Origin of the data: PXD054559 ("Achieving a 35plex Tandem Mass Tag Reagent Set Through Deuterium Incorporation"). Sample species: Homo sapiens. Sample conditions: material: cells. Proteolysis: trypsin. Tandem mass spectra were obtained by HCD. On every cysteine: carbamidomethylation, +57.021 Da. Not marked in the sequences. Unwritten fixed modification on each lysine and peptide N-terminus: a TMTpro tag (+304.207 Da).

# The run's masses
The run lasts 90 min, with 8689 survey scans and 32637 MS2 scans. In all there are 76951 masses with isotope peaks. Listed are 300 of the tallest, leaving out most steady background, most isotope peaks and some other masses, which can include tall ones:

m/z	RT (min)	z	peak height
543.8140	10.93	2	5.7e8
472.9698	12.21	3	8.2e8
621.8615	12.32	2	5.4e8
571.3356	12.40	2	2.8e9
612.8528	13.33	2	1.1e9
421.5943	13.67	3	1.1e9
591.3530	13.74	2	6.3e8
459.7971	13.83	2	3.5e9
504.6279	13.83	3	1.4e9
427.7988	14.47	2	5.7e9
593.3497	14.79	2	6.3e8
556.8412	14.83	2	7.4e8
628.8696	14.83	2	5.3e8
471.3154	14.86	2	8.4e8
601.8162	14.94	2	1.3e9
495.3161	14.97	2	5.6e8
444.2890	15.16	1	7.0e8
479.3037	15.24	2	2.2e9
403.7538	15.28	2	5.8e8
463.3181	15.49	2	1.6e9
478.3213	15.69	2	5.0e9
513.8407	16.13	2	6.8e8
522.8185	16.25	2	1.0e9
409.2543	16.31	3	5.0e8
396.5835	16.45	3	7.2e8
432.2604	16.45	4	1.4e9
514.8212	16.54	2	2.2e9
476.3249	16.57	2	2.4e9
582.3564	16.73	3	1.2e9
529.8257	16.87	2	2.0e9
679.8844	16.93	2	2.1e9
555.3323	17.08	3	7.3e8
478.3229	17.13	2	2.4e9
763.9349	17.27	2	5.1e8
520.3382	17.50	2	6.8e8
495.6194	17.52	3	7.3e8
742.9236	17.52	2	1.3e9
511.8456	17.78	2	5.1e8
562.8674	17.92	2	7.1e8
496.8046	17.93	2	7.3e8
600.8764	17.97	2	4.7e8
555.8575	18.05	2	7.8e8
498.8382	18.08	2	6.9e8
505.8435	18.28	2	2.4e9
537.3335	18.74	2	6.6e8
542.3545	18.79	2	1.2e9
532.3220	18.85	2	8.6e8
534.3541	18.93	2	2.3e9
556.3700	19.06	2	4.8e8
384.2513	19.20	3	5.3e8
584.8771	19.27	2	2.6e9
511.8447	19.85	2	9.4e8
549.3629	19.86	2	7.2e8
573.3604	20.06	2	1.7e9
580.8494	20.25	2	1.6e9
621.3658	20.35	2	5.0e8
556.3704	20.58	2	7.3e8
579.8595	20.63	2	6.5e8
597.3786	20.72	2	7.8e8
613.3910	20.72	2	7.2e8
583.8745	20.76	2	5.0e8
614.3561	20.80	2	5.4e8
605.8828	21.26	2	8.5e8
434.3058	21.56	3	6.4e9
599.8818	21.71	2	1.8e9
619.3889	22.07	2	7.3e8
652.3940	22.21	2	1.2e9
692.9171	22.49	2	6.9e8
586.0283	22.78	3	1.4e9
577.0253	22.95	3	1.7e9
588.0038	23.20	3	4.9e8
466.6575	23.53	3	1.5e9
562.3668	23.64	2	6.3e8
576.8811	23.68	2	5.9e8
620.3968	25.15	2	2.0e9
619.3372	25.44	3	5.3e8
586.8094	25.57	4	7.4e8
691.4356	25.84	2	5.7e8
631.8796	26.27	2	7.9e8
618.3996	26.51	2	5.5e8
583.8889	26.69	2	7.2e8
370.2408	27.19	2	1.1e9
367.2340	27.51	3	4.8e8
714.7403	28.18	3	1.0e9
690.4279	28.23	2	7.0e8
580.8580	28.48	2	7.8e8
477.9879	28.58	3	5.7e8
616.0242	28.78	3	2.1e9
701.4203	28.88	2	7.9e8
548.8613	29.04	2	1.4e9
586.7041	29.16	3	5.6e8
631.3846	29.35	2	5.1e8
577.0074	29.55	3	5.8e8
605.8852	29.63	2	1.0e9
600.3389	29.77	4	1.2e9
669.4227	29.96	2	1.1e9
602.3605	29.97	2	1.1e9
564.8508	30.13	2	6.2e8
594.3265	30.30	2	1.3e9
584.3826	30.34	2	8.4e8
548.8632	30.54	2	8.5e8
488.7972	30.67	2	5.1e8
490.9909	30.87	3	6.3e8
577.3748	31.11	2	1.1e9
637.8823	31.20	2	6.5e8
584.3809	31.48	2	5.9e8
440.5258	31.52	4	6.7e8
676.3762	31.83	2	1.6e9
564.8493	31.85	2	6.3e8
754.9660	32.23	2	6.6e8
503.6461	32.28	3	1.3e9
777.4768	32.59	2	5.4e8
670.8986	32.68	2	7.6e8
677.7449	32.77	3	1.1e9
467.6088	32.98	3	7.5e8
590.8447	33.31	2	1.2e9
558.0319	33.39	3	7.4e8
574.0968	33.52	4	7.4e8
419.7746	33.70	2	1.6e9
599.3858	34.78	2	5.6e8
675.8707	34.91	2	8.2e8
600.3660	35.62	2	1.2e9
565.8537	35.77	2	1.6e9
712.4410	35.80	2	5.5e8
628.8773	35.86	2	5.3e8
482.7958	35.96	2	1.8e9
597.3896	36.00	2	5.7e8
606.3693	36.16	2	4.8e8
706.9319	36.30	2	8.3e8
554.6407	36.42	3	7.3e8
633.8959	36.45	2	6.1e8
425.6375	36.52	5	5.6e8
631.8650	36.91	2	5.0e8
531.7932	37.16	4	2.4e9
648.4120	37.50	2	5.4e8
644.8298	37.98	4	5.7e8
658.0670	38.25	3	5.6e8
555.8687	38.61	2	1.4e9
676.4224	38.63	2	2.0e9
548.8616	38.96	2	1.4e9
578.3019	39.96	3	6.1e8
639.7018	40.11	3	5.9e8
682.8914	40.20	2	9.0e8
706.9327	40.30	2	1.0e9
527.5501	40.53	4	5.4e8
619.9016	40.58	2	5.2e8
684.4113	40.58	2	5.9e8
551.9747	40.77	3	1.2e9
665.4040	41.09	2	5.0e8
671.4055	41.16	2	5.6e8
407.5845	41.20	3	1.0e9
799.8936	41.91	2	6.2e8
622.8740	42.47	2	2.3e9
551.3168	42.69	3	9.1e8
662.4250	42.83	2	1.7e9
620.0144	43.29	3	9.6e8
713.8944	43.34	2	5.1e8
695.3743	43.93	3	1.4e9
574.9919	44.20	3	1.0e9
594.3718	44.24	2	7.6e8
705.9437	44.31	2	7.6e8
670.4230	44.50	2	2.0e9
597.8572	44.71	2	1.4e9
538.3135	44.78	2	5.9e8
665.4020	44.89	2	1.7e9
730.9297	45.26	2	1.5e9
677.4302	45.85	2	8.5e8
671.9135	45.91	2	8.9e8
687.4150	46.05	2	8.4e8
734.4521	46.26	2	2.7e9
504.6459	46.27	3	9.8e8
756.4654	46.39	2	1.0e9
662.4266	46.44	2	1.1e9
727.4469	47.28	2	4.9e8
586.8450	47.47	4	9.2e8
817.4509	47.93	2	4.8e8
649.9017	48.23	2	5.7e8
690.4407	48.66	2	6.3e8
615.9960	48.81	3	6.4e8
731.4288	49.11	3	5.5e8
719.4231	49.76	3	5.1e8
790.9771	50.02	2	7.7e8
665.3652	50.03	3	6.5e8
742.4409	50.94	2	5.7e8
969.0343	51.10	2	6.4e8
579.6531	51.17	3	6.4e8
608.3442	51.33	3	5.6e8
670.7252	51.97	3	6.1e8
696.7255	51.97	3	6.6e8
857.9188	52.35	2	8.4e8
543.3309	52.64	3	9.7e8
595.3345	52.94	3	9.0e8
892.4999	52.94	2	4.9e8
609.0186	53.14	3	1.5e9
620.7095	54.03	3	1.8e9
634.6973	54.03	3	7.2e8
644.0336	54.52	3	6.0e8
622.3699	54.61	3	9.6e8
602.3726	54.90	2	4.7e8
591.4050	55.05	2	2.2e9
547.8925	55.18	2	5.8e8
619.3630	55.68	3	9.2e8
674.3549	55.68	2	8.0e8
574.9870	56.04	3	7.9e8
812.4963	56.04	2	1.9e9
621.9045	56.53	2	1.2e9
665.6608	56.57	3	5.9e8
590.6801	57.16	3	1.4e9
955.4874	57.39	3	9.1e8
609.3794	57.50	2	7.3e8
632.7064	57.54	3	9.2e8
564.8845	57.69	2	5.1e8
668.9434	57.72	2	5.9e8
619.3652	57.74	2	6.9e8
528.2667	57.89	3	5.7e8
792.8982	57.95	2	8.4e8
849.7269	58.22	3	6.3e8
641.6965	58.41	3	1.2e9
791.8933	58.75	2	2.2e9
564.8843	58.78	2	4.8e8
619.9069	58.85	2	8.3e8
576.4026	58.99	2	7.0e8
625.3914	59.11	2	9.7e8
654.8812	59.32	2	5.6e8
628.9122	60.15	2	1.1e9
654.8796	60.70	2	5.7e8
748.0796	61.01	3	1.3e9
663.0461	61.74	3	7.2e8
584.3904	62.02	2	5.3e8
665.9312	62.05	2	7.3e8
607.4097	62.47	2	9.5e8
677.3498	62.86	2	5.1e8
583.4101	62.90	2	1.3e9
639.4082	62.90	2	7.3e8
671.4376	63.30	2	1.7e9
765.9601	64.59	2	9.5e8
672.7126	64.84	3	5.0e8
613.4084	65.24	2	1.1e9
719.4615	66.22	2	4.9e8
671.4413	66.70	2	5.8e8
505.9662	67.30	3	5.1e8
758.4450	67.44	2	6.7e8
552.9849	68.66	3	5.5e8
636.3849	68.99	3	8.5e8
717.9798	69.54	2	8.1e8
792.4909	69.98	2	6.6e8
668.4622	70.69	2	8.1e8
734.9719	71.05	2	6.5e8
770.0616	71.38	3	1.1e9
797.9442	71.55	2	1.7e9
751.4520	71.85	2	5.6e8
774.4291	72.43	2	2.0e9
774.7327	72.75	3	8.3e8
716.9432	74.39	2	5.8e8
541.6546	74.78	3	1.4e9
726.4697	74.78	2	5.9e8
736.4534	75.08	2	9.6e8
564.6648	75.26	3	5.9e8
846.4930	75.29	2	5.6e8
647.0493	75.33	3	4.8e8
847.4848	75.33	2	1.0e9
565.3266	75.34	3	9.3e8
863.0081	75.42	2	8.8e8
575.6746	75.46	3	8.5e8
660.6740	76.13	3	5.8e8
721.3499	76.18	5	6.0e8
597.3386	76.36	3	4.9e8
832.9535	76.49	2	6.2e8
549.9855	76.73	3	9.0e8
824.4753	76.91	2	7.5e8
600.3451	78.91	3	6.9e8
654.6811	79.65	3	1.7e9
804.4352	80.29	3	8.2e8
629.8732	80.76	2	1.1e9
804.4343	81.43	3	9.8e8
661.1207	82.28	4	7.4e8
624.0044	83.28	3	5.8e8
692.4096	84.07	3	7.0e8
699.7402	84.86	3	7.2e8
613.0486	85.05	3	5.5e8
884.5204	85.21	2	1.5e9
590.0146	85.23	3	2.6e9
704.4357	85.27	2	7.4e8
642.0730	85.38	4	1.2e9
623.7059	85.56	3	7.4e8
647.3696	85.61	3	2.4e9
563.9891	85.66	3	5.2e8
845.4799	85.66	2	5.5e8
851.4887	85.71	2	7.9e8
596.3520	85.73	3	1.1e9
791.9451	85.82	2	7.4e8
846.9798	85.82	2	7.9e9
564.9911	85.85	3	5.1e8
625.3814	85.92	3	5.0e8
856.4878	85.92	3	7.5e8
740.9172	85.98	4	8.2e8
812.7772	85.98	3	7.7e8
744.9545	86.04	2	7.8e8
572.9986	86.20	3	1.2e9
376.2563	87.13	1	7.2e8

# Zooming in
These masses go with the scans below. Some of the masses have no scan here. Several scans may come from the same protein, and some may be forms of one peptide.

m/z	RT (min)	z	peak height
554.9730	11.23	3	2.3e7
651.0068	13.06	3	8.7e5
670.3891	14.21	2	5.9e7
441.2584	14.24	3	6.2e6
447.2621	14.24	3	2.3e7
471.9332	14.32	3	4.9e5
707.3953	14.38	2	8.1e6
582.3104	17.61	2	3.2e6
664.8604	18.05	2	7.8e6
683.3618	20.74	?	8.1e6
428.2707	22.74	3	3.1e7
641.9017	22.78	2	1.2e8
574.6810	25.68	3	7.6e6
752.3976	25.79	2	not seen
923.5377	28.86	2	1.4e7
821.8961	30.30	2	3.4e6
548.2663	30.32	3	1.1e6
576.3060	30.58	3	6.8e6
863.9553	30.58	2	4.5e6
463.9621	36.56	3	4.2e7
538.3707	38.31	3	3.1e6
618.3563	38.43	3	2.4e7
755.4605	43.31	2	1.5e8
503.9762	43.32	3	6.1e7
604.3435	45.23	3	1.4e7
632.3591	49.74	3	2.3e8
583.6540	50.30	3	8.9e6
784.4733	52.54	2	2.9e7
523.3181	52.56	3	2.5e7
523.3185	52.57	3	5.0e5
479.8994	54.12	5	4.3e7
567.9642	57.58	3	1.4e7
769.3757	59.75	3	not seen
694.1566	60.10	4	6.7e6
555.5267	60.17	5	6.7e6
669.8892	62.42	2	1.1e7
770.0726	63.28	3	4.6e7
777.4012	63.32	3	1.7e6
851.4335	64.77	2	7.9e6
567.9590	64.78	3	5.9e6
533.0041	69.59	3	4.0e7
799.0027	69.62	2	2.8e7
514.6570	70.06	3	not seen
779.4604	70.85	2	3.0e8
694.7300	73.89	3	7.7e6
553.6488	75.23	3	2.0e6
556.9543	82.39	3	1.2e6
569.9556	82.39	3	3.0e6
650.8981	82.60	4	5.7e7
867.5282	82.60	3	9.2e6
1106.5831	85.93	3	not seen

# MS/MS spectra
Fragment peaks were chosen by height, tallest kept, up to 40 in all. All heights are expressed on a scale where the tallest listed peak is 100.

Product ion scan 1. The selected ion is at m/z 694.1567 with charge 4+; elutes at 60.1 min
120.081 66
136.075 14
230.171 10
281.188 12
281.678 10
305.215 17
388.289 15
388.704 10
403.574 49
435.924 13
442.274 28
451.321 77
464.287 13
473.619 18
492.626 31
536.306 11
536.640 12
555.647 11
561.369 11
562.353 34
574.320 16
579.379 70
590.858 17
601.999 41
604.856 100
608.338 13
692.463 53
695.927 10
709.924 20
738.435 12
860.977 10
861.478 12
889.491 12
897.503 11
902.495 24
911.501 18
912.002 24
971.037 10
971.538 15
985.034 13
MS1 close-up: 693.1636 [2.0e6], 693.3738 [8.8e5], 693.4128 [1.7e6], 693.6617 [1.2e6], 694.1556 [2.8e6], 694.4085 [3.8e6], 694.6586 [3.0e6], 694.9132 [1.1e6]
First choice: HYGNKPIGMGGTFIIQK
Conf.: almost certain, 99%
Annotation:
451.32,y1
579.38,y2
692.46,y3
442.27,b1
388.70,b4++
604.86,b5++
403.57,b5+++
435.92,b6+++
709.92,b7++
473.62,b7+++
738.44,b8++
492.63,b8+++
536.31,b9+++
860.98,b11++
574.32,b11+++
911.50,b12++
985.03,b13++
561.37,y2-H2O
562.35,y2-NH3
281.68,y2-NH3++
902.50,b12-H2O++
120.08,imm F
136.08,imm Y
305.22,tag ion
536.64,b9+++ iso1
861.48,b11++ iso1
912.00,b12++ iso1

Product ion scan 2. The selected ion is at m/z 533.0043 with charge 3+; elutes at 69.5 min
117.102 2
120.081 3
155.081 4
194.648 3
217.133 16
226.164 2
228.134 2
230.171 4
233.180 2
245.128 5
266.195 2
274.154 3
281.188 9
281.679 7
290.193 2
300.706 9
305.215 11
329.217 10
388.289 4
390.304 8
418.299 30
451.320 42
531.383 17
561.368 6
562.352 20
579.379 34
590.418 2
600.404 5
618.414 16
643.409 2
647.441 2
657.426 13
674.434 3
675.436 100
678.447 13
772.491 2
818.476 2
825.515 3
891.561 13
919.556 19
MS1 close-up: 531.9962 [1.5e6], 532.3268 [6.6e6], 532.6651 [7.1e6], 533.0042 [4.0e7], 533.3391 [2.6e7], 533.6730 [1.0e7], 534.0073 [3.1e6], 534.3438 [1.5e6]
First choice: ILSGPFVQK
Conf.: almost certain, 99%
Annotation:
451.32,y1
226.16,y1++
579.38,y2
290.19,y2++
678.45,y3
825.52,y4
418.30,b1
531.38,b2
618.41,b3
675.44,b4
772.49,b5
919.56,b6
561.37,y2-H2O
562.35,y2-NH3
281.68,y2-NH3++
600.40,b3-H2O
657.43,b4-H2O
390.30,a1
590.42,a3
647.44,a4
891.56,a6
155.08,int(GP)
217.13,int(PF-CO)
228.13,int(VQ)
245.13,int(PF)
120.08,imm F
305.22,tag ion

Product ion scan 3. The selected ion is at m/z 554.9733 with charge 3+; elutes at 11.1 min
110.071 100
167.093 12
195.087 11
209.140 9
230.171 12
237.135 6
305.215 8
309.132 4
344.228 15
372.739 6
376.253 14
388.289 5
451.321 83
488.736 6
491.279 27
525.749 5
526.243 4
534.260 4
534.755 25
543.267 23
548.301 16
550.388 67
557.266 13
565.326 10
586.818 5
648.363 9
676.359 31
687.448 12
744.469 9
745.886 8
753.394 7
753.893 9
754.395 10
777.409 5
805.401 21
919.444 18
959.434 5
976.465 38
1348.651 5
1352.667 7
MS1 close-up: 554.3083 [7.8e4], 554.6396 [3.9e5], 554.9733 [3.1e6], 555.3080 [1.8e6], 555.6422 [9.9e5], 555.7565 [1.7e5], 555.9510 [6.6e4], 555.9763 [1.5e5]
First choice: AN[+0.9840]GQENGHVK
Conf.: almost certain, 99%
Annotation:
451.32,y1
550.39,y2
687.45,y3
344.23,y3++
744.47,y4
372.74,y4++
586.82,y8++
376.25,b1
491.28,b2
548.30,b3
676.36,b4
805.40,b5
919.44,b6
976.47,b7
557.27,b8++
959.43,b7-NH3
648.36,a4
777.41,a5
167.09,int(GH-CO)
195.09,int(GH)
209.14,int(HV-CO)
237.14,int(HV)
309.13,int(NGH)
110.07,imm H
305.22,tag ion

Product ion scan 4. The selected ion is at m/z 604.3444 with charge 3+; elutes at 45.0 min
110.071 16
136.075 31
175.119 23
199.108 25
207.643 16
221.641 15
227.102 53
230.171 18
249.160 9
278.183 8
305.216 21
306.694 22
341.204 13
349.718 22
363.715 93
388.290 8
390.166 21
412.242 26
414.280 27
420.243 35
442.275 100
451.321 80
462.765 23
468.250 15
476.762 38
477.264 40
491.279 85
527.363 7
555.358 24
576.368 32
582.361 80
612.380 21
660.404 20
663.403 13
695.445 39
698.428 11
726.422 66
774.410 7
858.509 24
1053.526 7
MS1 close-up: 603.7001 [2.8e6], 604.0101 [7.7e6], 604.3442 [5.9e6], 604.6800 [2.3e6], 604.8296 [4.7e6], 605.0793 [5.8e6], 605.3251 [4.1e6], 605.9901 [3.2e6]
First choice: HIGNPEYLMK selected as M+1
Conf.: almost certain, 99%
Annotation:
451.32,y1
582.36,y2
695.45,y3
858.51,y4
442.28,b1
221.64,b1++
555.36,b2
278.18,b2++
612.38,b3
306.69,b3++
726.42,b4
363.72,b4++
412.24,b5++
476.76,b6++
468.25,b6-NH3++
414.28,a1
527.36,a2
698.43,a4
199.11,int(PE-CO)
227.10,int(PE)
390.17,int(PEY)
110.07,imm H
136.08,imm Y
305.22,tag ion
477.26,b6++ iso1

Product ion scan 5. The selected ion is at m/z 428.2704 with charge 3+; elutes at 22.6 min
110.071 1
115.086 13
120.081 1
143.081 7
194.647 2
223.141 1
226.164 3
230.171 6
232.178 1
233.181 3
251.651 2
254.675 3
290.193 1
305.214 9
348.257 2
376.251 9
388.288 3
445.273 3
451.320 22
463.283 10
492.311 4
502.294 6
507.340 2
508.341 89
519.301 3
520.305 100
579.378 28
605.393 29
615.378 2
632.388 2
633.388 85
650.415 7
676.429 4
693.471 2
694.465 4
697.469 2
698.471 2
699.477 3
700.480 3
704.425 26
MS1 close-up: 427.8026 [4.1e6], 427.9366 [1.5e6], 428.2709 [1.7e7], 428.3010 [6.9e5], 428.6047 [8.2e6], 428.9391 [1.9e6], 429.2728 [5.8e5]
First choice: ASGLAAGK
Conf.: almost certain, 99%
Annotation:
451.32,y1
226.16,y1++
508.34,y2
254.68,y2++
579.38,y3
290.19,y3++
650.42,y4
376.25,b1
463.28,b2
520.31,b3
633.39,b4
704.43,b5
445.27,b2-H2O
502.29,b3-H2O
615.38,b4-H2O
348.26,a1
492.31,a3
605.39,a4
676.43,a5
115.09,int(AA-CO)
143.08,int(AA)
305.21,tag ion

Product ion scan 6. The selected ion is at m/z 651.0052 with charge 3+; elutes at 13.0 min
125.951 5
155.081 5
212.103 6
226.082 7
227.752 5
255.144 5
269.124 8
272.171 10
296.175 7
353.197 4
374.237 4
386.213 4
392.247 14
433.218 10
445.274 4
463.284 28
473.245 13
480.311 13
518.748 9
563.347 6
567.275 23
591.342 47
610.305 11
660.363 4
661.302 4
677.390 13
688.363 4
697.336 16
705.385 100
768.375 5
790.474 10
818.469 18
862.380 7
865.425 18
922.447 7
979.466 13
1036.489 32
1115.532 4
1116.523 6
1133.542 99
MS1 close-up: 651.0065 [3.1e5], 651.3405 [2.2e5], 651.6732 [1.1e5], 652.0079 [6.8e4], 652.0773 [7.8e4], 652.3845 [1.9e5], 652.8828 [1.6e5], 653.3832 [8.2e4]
First choice: SAQNLPGGGPASHSNPR
Conf.: almost certain, 99%
Annotation:
272.17,y2
386.21,y3
473.25,y4
610.31,y5
697.34,y6
768.38,y7
865.43,y8
433.22,y8++
922.45,y9
979.47,y10
1036.49,y11
518.75,y11++
1133.54,y12
567.28,y12++
392.25,b1
463.28,b2
591.34,b3
705.39,b4
818.47,b5
255.14,y2-NH3
1115.53,y12-H2O
1116.52,y12-NH3
445.27,b2-H2O
688.36,b4-NH3
563.35,a3
677.39,a4
790.47,a5
155.08,int(PG)
212.10,int(NP)
269.12,int(PGGG)

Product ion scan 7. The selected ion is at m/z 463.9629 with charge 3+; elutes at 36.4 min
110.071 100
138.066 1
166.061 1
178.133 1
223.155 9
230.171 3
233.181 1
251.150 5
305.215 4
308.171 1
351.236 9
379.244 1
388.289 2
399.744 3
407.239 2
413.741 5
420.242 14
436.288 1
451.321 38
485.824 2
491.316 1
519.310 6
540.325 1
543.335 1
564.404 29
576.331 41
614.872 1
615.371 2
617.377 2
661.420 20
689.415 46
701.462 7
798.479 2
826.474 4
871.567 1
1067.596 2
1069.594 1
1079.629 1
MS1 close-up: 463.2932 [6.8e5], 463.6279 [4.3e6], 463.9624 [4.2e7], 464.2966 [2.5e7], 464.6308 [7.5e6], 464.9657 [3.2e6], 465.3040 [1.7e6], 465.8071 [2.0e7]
First choice: DVGLHLK
Conf.: about even, 50%
Not ruled out: DVGLHIK (about even, 45%)
Mass alone cannot separate the I and L versions.
Annotation (top candidate):
451.32,y1
564.40,y2
701.46,y3
351.24,y3++
871.57,y5
436.29,y5++
485.82,y6++
420.24,b1
519.31,b2
576.33,b3
689.42,b4
826.47,b5
413.74,b5++
491.32,a2
661.42,a4
798.48,a5
223.16,int(LH-CO)
251.15,int(LH)
308.17,int(GLH)
407.24,int(VGLH)
110.07,imm H
305.22,tag ion

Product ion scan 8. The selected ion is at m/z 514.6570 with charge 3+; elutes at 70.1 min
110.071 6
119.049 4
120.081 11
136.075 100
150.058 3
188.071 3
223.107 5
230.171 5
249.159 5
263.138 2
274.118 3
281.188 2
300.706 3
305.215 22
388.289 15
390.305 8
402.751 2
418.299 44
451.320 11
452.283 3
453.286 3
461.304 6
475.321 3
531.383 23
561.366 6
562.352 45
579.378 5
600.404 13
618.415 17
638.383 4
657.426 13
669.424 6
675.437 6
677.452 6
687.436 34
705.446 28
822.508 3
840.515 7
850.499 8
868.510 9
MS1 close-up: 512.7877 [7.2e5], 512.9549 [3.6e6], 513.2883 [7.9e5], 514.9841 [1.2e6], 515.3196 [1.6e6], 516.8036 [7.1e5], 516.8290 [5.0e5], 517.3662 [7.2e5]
First choice: not identified

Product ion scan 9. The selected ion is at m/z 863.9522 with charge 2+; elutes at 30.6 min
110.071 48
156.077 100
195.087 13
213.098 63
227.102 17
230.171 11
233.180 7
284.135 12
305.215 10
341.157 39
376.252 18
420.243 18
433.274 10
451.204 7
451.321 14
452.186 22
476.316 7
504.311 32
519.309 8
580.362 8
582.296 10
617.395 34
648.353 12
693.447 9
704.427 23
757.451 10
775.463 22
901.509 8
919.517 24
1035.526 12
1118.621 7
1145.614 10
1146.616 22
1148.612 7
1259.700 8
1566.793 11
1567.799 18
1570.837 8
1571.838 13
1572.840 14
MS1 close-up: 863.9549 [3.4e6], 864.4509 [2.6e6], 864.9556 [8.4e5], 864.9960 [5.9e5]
First choice: AGAISASGPELQGAGH
Conf.: almost certain, 99%
Annotation:
156.08,y1
213.10,y2
284.14,y3
341.16,y4
582.30,y6
376.25,b1
433.27,b2
504.31,b3
617.40,b4
704.43,b5
775.46,b6
919.52,b8
1145.61,b10
1571.84,b15
195.09,y2-H2O
452.19,y5-NH3
757.45,b6-H2O
901.51,b8-H2O
476.32,a3
227.10,int(PE)
110.07,imm H
305.22,tag ion
1572.84,b15 iso1

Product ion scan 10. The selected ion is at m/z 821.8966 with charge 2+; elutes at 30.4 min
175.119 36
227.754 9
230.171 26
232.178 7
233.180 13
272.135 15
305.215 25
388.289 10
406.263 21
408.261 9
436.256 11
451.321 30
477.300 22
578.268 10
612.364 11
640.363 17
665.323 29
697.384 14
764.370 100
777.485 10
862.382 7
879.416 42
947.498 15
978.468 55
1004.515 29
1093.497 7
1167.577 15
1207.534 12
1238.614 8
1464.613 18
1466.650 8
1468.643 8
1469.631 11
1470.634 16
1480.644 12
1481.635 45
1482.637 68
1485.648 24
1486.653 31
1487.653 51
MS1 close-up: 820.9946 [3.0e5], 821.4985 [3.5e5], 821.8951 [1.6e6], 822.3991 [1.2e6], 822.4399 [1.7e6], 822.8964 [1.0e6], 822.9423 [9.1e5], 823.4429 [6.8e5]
First choice: MNDVDVSGTMNR
Conf.: almost certain, 99%
Annotation:
175.12,y1
578.27,y5
764.37,y7
978.47,y9
1093.50,y10
1207.53,y11
436.26,b1
665.32,b3
879.42,b5
272.14,y2-NH3
862.38,b5-NH3
408.26,a1
305.22,tag ion

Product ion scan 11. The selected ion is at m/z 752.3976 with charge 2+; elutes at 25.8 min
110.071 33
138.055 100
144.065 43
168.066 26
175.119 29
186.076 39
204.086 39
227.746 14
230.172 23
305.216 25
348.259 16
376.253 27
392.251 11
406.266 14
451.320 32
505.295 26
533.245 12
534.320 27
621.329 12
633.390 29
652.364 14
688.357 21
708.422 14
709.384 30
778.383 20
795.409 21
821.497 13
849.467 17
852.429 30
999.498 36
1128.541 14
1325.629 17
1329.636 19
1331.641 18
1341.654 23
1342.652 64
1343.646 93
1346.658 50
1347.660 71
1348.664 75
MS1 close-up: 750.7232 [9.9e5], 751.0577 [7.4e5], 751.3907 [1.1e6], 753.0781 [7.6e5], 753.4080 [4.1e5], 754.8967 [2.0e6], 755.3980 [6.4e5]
First choice: AEFGPPGPGAGSR
Conf.: highly likely, 90%
Annotation:
175.12,y1
795.41,y9
852.43,y10
999.50,y11
1128.54,y12
376.25,b1
505.30,b2
652.36,b3
709.38,b4
778.38,y9-NH3
348.26,a1
305.22,tag ion

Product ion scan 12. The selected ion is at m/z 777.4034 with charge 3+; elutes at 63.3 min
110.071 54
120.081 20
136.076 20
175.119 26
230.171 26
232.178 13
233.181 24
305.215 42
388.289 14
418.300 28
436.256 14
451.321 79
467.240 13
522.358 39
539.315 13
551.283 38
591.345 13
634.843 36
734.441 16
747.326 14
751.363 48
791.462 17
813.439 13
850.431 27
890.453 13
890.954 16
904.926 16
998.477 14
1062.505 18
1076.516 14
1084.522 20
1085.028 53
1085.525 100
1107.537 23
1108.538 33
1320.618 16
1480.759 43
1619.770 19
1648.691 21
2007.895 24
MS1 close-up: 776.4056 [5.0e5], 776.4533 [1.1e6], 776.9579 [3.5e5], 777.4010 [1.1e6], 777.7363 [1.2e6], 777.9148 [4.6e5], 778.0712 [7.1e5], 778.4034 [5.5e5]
First choice: MDAEVPDVNIEGPDAK, carrying a sodium ion in place of a proton (+21.982 Da) at an undetermined site
Conf.: highly likely, 90%
Annotation:
451.32,y1
522.36,y2
734.44,y4
791.46,y5
634.84,y9++
1480.76,y11
890.45,y14++
436.26,b1
551.28,b2
751.36,b4
850.43,b5
1062.51,b7
305.22,tag ion
890.95,y14++ iso1

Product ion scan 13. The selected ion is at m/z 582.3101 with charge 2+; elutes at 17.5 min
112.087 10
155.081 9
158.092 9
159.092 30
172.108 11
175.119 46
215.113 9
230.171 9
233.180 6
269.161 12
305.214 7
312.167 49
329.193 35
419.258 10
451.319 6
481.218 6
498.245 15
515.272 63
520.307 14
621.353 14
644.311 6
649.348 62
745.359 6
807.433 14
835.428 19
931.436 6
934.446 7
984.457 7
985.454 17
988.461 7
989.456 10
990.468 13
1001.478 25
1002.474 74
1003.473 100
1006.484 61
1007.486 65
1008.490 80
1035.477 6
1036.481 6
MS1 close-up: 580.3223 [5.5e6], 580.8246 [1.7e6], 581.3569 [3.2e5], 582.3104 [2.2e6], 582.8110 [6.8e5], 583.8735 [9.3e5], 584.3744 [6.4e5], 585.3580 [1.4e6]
First choice: NTEWPGR
Conf.: almost certain, 99%
Annotation:
175.12,y1
329.19,y3
515.27,y4
644.31,y5
745.36,y6
419.26,b1
520.31,b2
649.35,b3
835.43,b4
158.09,y1-NH3
215.11,y2-NH3
312.17,y3-NH3
498.25,y4-NH3
621.35,a3
807.43,a4
155.08,int(PG)
112.09,imm R-NH3
159.09,imm W
305.21,tag ion

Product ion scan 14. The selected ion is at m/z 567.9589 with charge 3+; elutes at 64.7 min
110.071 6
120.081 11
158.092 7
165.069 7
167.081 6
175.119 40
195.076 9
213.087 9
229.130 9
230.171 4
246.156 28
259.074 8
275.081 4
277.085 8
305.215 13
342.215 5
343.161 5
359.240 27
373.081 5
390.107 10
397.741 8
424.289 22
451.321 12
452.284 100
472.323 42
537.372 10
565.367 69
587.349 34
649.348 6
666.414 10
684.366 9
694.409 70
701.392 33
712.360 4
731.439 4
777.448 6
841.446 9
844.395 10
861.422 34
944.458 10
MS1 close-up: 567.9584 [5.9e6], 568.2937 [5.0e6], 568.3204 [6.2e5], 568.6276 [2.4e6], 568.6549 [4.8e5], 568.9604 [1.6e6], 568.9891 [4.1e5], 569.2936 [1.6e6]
First choice: FLEM[+15.9949]CNDLLAR
Conf.: almost certain, 99%
Annotation:
175.12,y1
246.16,y2
359.24,y3
472.32,y4
587.35,y5
701.39,y6
861.42,y7
452.28,b1
565.37,b2
694.41,b3
841.45,b4
158.09,y1-NH3
229.13,y2-NH3
342.22,y3-NH3
684.37,y6-NH3
844.40,y7-NH3
944.46,y8-CH4SO
777.45,b4-CH4SO
424.29,a1
537.37,a2
666.41,a3
259.07,int(EM[+15.9949]-H2O)
275.08,int(CN)
277.09,int(EM[+15.9949])
343.16,int(NDL)
390.11,int(CND)
120.08,imm F
305.22,tag ion

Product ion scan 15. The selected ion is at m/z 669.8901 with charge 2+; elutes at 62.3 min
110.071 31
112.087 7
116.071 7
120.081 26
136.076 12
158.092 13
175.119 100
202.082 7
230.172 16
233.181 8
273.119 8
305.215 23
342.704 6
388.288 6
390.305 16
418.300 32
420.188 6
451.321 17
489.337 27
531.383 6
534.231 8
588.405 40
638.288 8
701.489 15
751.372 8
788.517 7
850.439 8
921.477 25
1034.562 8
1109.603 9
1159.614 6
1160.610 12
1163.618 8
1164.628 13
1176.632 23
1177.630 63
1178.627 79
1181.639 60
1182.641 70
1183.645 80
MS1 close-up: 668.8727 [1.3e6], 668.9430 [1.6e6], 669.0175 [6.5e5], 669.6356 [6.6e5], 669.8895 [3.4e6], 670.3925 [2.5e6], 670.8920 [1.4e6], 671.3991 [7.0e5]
First choice: LAVISNFDR
Conf.: almost certain, 99%
Annotation:
175.12,y1
638.29,y5
751.37,y6
850.44,y7
921.48,y8
418.30,b1
489.34,b2
588.41,b3
701.49,b4
788.52,b5
158.09,y1-NH3
273.12,y2-NH3
420.19,y3-NH3
534.23,y4-NH3
390.31,a1
112.09,imm R-NH3
120.08,imm F
305.22,tag ion

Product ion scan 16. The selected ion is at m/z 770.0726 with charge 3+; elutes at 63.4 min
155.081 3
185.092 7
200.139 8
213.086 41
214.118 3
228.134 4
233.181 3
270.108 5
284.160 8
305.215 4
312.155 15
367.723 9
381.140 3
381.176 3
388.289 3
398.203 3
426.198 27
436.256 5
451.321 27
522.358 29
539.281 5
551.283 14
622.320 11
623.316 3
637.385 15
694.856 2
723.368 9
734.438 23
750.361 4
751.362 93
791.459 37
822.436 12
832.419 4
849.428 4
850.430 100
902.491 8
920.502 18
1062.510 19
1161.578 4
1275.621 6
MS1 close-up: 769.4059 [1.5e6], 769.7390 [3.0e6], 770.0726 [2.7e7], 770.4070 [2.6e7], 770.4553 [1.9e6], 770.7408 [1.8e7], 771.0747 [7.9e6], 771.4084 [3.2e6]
Against scan 12, this peptide measures about 21.99 Da lighter. Shared peaks include scan 12's b2, b4, b5, b7, y1, y2, y4 and y5.
First choice: MDAEVPDVNIEGPDAK
Conf.: almost certain, 99%
Annotation:
451.32,y1
522.36,y2
637.39,y3
734.44,y4
367.72,y4++
791.46,y5
920.50,y6
436.26,b1
551.28,b2
622.32,b3
751.36,b4
850.43,b5
1062.51,b7
1161.58,b8
1275.62,b9
902.49,y6-H2O
832.42,b5-H2O
723.37,a4
822.44,a5
155.08,int(GP)
185.09,int(PD-CO)
200.14,int(NI-CO)
213.09,int(PD)
214.12,int(VN)
228.13,int(NI)
270.11,int(GPD)
312.16,int(VPD)
426.20,int(PDVN)
539.28,int(PDVNI)
305.22,tag ion

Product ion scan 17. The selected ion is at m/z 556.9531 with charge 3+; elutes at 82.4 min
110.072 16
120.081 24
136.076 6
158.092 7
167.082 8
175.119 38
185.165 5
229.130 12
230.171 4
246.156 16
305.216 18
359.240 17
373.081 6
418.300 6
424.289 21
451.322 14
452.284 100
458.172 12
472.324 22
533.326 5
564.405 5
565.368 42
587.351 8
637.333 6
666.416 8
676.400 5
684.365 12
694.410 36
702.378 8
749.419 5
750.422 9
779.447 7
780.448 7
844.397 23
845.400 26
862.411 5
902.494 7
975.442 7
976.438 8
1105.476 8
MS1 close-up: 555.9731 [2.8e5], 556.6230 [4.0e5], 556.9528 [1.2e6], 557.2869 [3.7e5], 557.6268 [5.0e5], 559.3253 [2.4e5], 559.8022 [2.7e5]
Relative to scan 14, the neutral mass is about 33.02 Da lighter. Recurring here: scan 14's b1, b2, b3, y1, y2, y3, y4 and y5.
First choice: FLEMCN[-17.0265]DLLAR
Conf.: more likely than not, 75%
Annotation:
175.12,y1
246.16,y2
359.24,y3
472.32,y4
587.35,y5
684.37,y6
844.40,y7
975.44,y8
452.28,b1
565.37,b2
694.41,b3
158.09,y1-NH3
229.13,y2-NH3
676.40,b3-H2O
424.29,a1
666.42,a3
373.08,int(CN[-17.0265]D)
120.08,imm F
305.22,tag ion
976.44,y8 iso1

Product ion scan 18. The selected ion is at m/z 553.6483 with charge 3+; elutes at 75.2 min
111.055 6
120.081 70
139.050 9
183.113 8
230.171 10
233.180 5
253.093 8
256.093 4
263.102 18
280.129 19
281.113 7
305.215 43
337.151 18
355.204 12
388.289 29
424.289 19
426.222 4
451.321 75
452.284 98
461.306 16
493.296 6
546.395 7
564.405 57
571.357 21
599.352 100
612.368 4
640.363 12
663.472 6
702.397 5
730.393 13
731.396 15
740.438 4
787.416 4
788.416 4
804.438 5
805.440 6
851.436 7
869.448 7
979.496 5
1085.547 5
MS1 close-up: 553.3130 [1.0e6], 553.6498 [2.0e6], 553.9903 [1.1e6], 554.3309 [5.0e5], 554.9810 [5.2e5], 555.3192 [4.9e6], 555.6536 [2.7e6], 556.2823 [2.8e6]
First choice: no peptide assigned

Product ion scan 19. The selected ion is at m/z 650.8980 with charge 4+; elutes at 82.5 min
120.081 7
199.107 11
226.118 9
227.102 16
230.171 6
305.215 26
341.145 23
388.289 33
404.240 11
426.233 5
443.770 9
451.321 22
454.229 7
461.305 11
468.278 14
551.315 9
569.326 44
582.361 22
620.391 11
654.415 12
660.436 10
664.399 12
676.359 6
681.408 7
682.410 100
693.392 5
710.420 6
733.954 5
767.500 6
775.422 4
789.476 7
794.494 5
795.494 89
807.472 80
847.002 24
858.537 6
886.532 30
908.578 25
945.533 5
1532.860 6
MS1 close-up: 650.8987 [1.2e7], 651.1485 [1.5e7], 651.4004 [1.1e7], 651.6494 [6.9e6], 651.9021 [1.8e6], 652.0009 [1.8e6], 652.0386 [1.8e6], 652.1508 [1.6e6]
First choice: YTIIIPENLKPQMK
Conf.: almost certain, 99%
Annotation:
451.32,y1
582.36,y2
710.42,y3
807.47,y4
404.24,y4++
620.39,y5++
733.95,y7++
847.00,y9++
468.28,b1
569.33,b2
682.41,b3
795.49,b4
908.58,b5
693.39,y3-NH3
789.48,y8-H2O++
551.32,b2-H2O
664.40,b3-H2O
654.42,a3
767.50,a4
199.11,int(PE-CO)
226.12,int(PQ)
227.10,int(PE)
341.15,int(PEN)
454.23,int(IPEN)
660.44,int(NLK)
886.53,int(PENLK)
305.22,tag ion

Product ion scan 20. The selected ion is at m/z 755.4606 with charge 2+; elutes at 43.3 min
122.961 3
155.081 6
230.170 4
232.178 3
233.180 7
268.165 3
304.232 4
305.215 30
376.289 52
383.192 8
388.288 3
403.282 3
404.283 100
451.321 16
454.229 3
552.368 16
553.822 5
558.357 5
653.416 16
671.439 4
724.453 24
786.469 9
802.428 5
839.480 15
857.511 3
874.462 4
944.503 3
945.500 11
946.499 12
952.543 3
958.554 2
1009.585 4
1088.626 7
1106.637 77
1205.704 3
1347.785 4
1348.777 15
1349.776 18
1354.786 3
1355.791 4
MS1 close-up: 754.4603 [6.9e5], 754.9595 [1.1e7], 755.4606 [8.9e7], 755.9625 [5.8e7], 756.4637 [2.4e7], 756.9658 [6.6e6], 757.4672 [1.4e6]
First choice: VPGIDATTK
Conf.: almost certain, 99%
Annotation:
451.32,y1
552.37,y2
653.42,y3
724.45,y4
839.48,y5
1009.59,y7
1106.64,y8
553.82,y8++
404.28,b1
558.36,b3
671.44,b4
786.47,b5
857.51,b6
958.55,b7
1088.63,y8-H2O
376.29,a1
155.08,int(PG)
268.17,int(PGI)
383.19,int(PGID)
454.23,int(PGIDA)
305.22,tag ion

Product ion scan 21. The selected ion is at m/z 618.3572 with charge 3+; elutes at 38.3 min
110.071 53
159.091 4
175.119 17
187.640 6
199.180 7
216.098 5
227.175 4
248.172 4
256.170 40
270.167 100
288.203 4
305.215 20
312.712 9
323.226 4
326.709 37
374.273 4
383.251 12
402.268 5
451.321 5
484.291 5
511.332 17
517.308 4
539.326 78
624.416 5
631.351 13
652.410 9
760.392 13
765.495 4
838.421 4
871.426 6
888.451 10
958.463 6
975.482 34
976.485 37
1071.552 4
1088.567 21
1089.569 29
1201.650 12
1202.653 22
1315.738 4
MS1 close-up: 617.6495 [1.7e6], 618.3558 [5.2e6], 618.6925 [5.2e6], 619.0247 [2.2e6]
First choice: PHILLSQENTQIR
Conf.: almost certain, 99%
Annotation:
175.12,y1
288.20,y2
517.31,y4
631.35,y5
760.39,y6
888.45,y7
975.48,y8
1088.57,y9
1201.65,y10
402.27,b1
539.33,b2
270.17,b2++
652.41,b3
326.71,b3++
765.50,b4
383.25,b4++
871.43,y7-NH3
958.46,y8-NH3
1071.55,y9-NH3
374.27,a1
511.33,a2
624.42,a3
199.18,int(IL-CO)
216.10,int(SQ)
227.18,int(IL)
110.07,imm H
305.22,tag ion
976.49,y8 iso1

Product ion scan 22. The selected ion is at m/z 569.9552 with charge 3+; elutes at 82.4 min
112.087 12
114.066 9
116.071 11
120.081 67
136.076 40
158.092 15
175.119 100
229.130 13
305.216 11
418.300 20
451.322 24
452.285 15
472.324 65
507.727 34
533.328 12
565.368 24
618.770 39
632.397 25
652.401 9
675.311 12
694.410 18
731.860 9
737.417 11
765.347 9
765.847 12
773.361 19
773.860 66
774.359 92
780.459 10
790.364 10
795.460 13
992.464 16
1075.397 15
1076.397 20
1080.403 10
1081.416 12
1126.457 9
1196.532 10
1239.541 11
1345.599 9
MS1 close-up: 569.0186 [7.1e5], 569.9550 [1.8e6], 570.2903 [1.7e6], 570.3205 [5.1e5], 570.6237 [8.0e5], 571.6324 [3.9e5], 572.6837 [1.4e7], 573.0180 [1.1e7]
Compared with scan 14, the neutral mass is about 5.99 Da heavier. Shared peaks include scan 14's b1, b2, b3, y1 and y4.
First choice: FLEMCNDLLAR and a sodium ion in place of a proton (+21.982 Da), position not fixed by the fragments
Conf.: highly likely, 90%
Annotation:
175.12,y1
472.32,y4
507.73,y8++
452.29,b1
565.37,b2
694.41,b3
158.09,y1-NH3
229.13,y2-NH3
1126.46,y9-NH3
1239.54,y10-NH3
112.09,imm R-NH3
120.08,imm F
305.22,tag ion

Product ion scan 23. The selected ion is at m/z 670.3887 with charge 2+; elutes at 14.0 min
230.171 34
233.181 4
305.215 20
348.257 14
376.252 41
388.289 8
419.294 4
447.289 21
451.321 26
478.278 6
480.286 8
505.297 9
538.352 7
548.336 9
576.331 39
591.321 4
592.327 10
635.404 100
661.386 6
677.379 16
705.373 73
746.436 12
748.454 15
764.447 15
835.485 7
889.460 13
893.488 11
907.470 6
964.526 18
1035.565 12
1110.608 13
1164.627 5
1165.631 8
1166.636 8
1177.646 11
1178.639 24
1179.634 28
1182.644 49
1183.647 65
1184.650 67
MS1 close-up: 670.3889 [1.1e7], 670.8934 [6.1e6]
First choice: AAEEPSK
Conf.: almost certain, 99%
Annotation:
451.32,y1
538.35,y2
635.40,y3
764.45,y4
893.49,y5
964.53,y6
376.25,b1
447.29,b2
576.33,b3
705.37,b4
889.46,b6
746.44,y4-H2O
348.26,a1
419.29,a2
548.34,a3
677.38,a4
661.39,precursor-H2O++
305.22,tag ion

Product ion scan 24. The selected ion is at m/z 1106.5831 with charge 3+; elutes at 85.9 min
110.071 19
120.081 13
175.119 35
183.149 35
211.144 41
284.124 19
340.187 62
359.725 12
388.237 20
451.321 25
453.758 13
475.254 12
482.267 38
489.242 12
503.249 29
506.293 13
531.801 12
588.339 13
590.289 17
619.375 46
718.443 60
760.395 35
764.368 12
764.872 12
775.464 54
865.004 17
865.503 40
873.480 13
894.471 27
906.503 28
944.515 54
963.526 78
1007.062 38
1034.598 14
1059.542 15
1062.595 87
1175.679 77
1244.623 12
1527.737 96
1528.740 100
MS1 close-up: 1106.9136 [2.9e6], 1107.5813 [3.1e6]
First choice: SNLVGMGVIPLEYLPGENADALGLTGQER
Conf.: almost certain, 99%
Annotation:
175.12,y1
489.24,y4
590.29,y5
760.40,y7
873.48,y8
944.52,y9
1059.54,y10
1244.62,y12
1527.74,y15
764.37,y15++
506.29,b2
619.38,b3
718.44,b4
775.46,b5
906.50,b6
963.53,b7
1062.60,b8
1175.68,b9
1034.60,a8
183.15,int(IP-CO)
211.14,int(IP)
284.12,int(PGE)
340.19,int(PLE)
503.25,int(PLEY)
764.87,y15++ iso1
1528.74,y15 iso1

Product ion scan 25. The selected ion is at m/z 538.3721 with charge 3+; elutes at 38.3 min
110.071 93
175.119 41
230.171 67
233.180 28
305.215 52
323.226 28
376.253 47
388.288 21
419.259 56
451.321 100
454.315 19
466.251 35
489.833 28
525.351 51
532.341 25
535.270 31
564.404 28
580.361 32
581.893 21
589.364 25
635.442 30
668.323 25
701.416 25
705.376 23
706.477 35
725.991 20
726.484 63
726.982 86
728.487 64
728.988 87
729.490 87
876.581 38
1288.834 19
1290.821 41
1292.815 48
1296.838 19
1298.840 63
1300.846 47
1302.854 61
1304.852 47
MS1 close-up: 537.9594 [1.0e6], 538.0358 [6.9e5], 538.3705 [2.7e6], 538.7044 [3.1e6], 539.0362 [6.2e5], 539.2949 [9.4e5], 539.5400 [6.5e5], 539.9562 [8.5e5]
First choice: KGLAAIK
Conf.: almost certain, 99%
Annotation:
451.32,y1
564.40,y2
635.44,y3
706.48,y4
876.58,y6
454.32,b3++
489.83,b4++
525.35,b5++
581.89,b6++
305.22,tag ion

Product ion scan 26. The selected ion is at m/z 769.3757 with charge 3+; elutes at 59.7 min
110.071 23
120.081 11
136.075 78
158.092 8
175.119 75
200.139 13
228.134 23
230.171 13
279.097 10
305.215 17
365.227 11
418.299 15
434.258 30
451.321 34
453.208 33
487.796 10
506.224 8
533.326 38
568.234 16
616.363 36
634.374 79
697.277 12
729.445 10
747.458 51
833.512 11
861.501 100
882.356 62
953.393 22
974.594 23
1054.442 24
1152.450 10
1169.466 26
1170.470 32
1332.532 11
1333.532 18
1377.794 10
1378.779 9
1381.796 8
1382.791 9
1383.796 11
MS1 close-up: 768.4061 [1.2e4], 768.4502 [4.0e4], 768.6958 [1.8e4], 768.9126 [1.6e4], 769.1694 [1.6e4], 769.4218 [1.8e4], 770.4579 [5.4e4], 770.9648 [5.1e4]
First choice: EVTLNLYDTAGQEDYDR
Conf.: almost certain, 99%
Annotation:
175.12,y1
453.21,y3
568.23,y4
697.28,y5
882.36,y7
953.39,y8
1054.44,y9
1169.47,y10
1332.53,y11
434.26,b1
533.33,b2
634.37,b3
747.46,b4
861.50,b5
158.09,y1-NH3
1152.45,y10-NH3
616.36,b3-H2O
729.45,b4-H2O
200.14,int(LN-CO)
228.13,int(LN)
279.10,int(YD)
506.22,int(NLYD)
136.08,imm Y
305.22,tag ion
1170.47,y10 iso1

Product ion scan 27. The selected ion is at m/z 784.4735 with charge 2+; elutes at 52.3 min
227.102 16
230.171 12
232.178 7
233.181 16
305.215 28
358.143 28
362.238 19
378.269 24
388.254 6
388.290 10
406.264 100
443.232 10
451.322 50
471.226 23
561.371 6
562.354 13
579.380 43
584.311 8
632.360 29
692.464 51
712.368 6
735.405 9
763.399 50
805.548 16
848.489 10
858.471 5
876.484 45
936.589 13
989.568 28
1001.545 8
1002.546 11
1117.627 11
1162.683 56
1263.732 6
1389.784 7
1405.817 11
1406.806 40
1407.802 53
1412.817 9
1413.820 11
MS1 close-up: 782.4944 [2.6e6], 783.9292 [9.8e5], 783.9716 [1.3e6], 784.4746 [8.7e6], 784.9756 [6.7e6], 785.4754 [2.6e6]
First choice: TPEMIIQK
Conf.: almost certain, 99%
Annotation:
451.32,y1
579.38,y2
692.46,y3
805.55,y4
936.59,y5
1162.68,y7
406.26,b1
632.36,b3
763.40,b4
876.48,b5
989.57,b6
1117.63,b7
561.37,y2-H2O
562.35,y2-NH3
858.47,b5-H2O
378.27,a1
735.41,a4
848.49,a5
227.10,int(PE)
358.14,int(PEM)
471.23,int(PEMI)
584.31,int(PEMII)
712.37,int(PEMIIQ)
305.22,tag ion

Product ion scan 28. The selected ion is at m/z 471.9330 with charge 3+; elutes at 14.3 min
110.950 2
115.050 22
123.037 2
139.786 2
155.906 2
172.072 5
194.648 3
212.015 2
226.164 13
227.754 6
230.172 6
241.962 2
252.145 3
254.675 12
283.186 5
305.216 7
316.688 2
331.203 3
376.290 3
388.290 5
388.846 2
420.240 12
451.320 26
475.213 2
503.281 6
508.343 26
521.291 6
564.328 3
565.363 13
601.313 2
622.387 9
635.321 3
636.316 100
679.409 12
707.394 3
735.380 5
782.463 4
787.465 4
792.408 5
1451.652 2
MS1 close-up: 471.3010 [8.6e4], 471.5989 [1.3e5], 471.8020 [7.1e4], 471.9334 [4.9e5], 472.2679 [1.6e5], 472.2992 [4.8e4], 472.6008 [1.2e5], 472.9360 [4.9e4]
First choice: DTDVGGGGK
Conf.: almost certain, 99%
Annotation:
451.32,y1
226.16,y1++
508.34,y2
254.68,y2++
565.36,y3
283.19,y3++
622.39,y4
679.41,y5
420.24,b1
521.29,b2
636.32,b3
735.38,b4
792.41,b5
503.28,b2-H2O
707.39,precursor++
115.05,int(GG)
172.07,int(GGG)
305.22,tag ion

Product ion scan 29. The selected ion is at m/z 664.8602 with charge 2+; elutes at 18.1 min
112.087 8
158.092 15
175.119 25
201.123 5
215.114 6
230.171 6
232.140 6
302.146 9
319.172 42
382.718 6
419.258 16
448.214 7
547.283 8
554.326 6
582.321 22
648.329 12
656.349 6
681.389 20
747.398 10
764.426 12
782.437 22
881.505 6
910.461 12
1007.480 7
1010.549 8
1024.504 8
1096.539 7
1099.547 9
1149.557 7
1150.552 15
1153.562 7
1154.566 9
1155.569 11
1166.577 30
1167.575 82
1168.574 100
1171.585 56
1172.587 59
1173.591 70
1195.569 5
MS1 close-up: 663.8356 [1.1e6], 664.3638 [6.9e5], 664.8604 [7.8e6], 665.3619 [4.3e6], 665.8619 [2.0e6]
First choice: NYVTVESGR
Conf.: almost certain, 99%
Annotation:
175.12,y1
232.14,y2
319.17,y3
448.21,y4
547.28,y5
648.33,y6
747.40,y7
910.46,y8
419.26,b1
582.32,b2
681.39,b3
782.44,b4
881.51,b5
1010.55,b6
158.09,y1-NH3
215.11,y2-NH3
302.15,y3-NH3
764.43,b4-H2O
554.33,a2
656.35,precursor-NH3++
112.09,imm R-NH3

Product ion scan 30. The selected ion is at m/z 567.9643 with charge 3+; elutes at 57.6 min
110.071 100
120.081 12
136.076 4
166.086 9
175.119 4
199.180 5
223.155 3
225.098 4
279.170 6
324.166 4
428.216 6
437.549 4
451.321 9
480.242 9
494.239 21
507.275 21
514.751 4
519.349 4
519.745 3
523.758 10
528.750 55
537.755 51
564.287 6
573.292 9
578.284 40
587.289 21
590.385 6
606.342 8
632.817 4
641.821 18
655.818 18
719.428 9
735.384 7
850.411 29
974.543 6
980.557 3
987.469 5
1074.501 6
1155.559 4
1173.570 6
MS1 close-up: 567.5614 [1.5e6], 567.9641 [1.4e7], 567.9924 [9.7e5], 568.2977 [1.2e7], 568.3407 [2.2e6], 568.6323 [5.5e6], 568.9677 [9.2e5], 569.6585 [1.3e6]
First choice: SDVEDHSVHLLF
Conf.: almost certain, 98%
Annotation:
166.09,y1
279.17,y2
437.55,y11+++
507.28,b2
606.34,b3
735.38,b4
850.41,b5
987.47,b6
494.24,b6++
1074.50,b7
537.76,b7++
1173.57,b8
587.29,b8++
655.82,b9++
528.75,b7-H2O++
1155.56,b8-H2O
578.28,b8-H2O++
225.10,int(HS)
324.17,int(HSV)
110.07,imm H
120.08,imm F

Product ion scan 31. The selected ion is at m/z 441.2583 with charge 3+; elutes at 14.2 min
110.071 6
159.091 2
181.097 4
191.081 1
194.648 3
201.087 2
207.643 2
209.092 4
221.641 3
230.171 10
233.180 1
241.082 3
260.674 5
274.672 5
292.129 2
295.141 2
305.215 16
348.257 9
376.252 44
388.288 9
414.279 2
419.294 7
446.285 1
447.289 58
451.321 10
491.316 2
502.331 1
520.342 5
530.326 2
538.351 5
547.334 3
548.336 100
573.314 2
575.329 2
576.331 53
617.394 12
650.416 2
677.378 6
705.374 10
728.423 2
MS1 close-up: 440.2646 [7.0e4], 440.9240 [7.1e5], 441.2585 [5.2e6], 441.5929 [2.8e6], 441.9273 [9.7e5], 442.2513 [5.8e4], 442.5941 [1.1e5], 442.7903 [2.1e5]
Against scan 23, the neutral mass is about 18.01 Da lighter. Shared peaks include that scan's b1, b2, b3, b4 and y1. Moved by the same mass: scan 23's y2 to 520.34, y3 to 617.39.
First choice: AAEEPS[-18.0106]K
Conf.: highly likely, 90%
Annotation:
451.32,y1
520.34,y2
260.67,y2++
617.39,y3
376.25,b1
447.29,b2
576.33,b3
705.37,b4
502.33,y2-H2O
728.42,y4-H2O
348.26,a1
419.29,a2
548.34,a3
677.38,a4
201.09,int(AE)
305.22,tag ion

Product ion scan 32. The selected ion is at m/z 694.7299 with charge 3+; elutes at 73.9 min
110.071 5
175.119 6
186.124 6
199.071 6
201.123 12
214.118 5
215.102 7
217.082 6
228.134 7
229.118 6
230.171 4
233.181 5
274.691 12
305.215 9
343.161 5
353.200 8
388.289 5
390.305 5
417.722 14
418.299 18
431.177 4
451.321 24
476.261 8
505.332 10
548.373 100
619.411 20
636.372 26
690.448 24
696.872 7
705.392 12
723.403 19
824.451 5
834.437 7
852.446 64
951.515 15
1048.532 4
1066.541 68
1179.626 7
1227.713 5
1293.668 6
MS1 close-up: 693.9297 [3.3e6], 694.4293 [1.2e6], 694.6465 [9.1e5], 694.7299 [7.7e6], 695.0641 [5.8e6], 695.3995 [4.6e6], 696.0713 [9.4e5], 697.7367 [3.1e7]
First choice: ISMSEVDLNVAAPK
Conf.: almost certain, 99%
Annotation:
451.32,y1
548.37,y2
274.69,y2++
619.41,y3
690.45,y4
418.30,b1
505.33,b2
636.37,b3
723.40,b4
852.45,b5
951.52,b6
1066.54,b7
1179.63,b8
1293.67,b9
705.39,b4-H2O
834.44,b5-H2O
1048.53,b7-H2O
390.31,a1
824.45,a5
186.12,int(NV-CO)
199.07,int(SE-H2O)
201.12,int(EV-CO)
214.12,int(NV)
215.10,int(VD)
217.08,int(SE)
228.13,int(LN)
229.12,int(EV)
343.16,int(DLN)
431.18,int(SEVD)
305.22,tag ion

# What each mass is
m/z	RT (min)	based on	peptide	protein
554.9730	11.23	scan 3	AN[+0.9840]GQENGHVK	MARCKS (or a close relative)
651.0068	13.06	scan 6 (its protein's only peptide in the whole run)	SAQNLPGGGPASHSNPR	CEP41 (rests on one peptide)
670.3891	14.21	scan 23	AAEEPSK	MARCKS
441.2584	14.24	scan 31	AAEEPS[-18.0106]K	MARCKS
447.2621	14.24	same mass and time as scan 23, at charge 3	AAEEPSK	MARCKS
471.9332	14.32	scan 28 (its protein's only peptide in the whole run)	DTDVGGGGK	ZNF503 (rests on one peptide)
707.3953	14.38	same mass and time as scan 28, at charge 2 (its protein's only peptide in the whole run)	DTDVGGGGK	ZNF503 (rests on one peptide)
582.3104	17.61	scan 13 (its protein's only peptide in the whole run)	NTEWPGR	FPGS (rests on one peptide)
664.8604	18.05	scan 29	NYVTVESGR	TOP3B
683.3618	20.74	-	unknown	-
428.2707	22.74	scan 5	ASGLAAGK	GART
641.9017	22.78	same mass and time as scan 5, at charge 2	ASGLAAGK	GART
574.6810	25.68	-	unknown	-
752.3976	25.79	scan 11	AEFGPPGPGAGSR	RNPEP
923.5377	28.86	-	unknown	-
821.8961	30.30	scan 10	MNDVDVSGTMNR	HSPA4
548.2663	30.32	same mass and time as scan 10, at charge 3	MNDVDVSGTMNR	HSPA4
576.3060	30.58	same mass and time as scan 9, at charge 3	AGAISASGPELQGAGH	AHNAK
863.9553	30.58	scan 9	AGAISASGPELQGAGH	AHNAK
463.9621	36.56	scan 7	DVGLHLK (I or L uncertain)	AHNAK (or a close relative)
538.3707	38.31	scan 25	KGLAAIK	GART
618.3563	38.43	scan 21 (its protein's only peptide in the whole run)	PHILLSQENTQIR	SIKE1 (rests on one peptide)
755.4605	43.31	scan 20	VPGIDATTK	AHNAK
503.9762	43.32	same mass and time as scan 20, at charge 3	VPGIDATTK	AHNAK
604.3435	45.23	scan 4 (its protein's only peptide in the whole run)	HIGNPEYLMK selected as M+1	CEP41 (rests on one peptide)
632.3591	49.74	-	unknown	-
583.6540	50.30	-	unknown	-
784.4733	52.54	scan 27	TPEMIIQK	AHNAK
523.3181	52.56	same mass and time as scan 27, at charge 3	TPEMIIQK	AHNAK
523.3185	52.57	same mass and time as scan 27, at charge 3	TPEMIIQK	AHNAK
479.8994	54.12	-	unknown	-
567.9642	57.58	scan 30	SDVEDHSVHLLF	DTYMK
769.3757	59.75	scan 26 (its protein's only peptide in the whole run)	EVTLNLYDTAGQEDYDR	RHOF (rests on one peptide)
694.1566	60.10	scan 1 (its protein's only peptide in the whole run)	HYGNKPIGMGGTFIIQK	C11orf54 (rests on one peptide)
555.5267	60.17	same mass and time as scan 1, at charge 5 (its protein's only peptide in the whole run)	HYGNKPIGMGGTFIIQK	C11orf54 (rests on one peptide)
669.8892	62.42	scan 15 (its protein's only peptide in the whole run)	LAVISNFDR	HDHD3 (rests on one peptide)
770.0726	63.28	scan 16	MDAEVPDVNIEGPDAK	AHNAK
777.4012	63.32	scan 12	MDAEVPDVNIEGPDAK plus a sodium ion in place of a proton (+21.982 Da), site not determined	AHNAK
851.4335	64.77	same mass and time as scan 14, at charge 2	FLEM[+15.9949]CNDLLAR	HSPA4
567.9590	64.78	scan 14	FLEM[+15.9949]CNDLLAR	HSPA4
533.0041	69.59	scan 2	ILSGPFVQK	GART
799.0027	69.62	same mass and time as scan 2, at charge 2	ILSGPFVQK	GART
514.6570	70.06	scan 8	unknown	-
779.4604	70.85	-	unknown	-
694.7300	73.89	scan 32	ISMSEVDLNVAAPK	AHNAK
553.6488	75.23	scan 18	unknown	-
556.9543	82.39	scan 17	FLEMCN[-17.0265]DLLAR (uncertain)	HSPA4, if the peptide is right
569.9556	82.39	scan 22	FLEMCNDLLAR plus a sodium ion in place of a proton (+21.982 Da), site not determined	HSPA4
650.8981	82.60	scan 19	YTIIIPENLKPQMK	ACO1
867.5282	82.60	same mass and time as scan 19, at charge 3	YTIIIPENLKPQMK	ACO1
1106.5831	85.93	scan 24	SNLVGMGVIPLEYLPGENADALGLTGQER	ACO1

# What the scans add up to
- Scans 2, 5 and 25: 3 peptides of Trifunctional purine biosynthetic protein adenosine-3 (GART, P22102). These scans cover residues 149-156, 405-411 and 898-906 of its 1010 residues.
- Scans 3, 23 and 31: 2 peptides of Myristoylated alanine-rich C-kinase substrate (MARCKS, P29966). These scans cover residues 31-40 and 257-263 of its 332 residues. 1 of the peptides could also come from a close relative.
- Scans 4 and 6: 2 peptides of Centrosomal protein of 41 kDa (CEP41, Q9BYV8). These scans cover residues 6-15 and 344-360 of its 373 residues.
- Scans 7, 9, 12, 16, 20, 27 and 32: 6 peptides of Neuroblast differentiation-associated protein AHNAK (AHNAK, Q09666). These scans cover residues 226-241, 490-497, 569-582, 1418-1433, 1455-1461 and 5347-5355 of its 5890 residues. 1 of the peptides could also come from a close relative.
- Scans 10, 14 and 22: 2 peptides of Heat shock 70 kDa protein 4 (HSPA4, P34932). These scans cover residues 292-303 and 306-316 of its 840 residues. Scan 17 may belong here too.
- Scans 19 and 24: 2 peptides of Cytoplasmic aconitate hydratase (ACO1, P21399). These scans cover residues 806-848 of its 889 residues.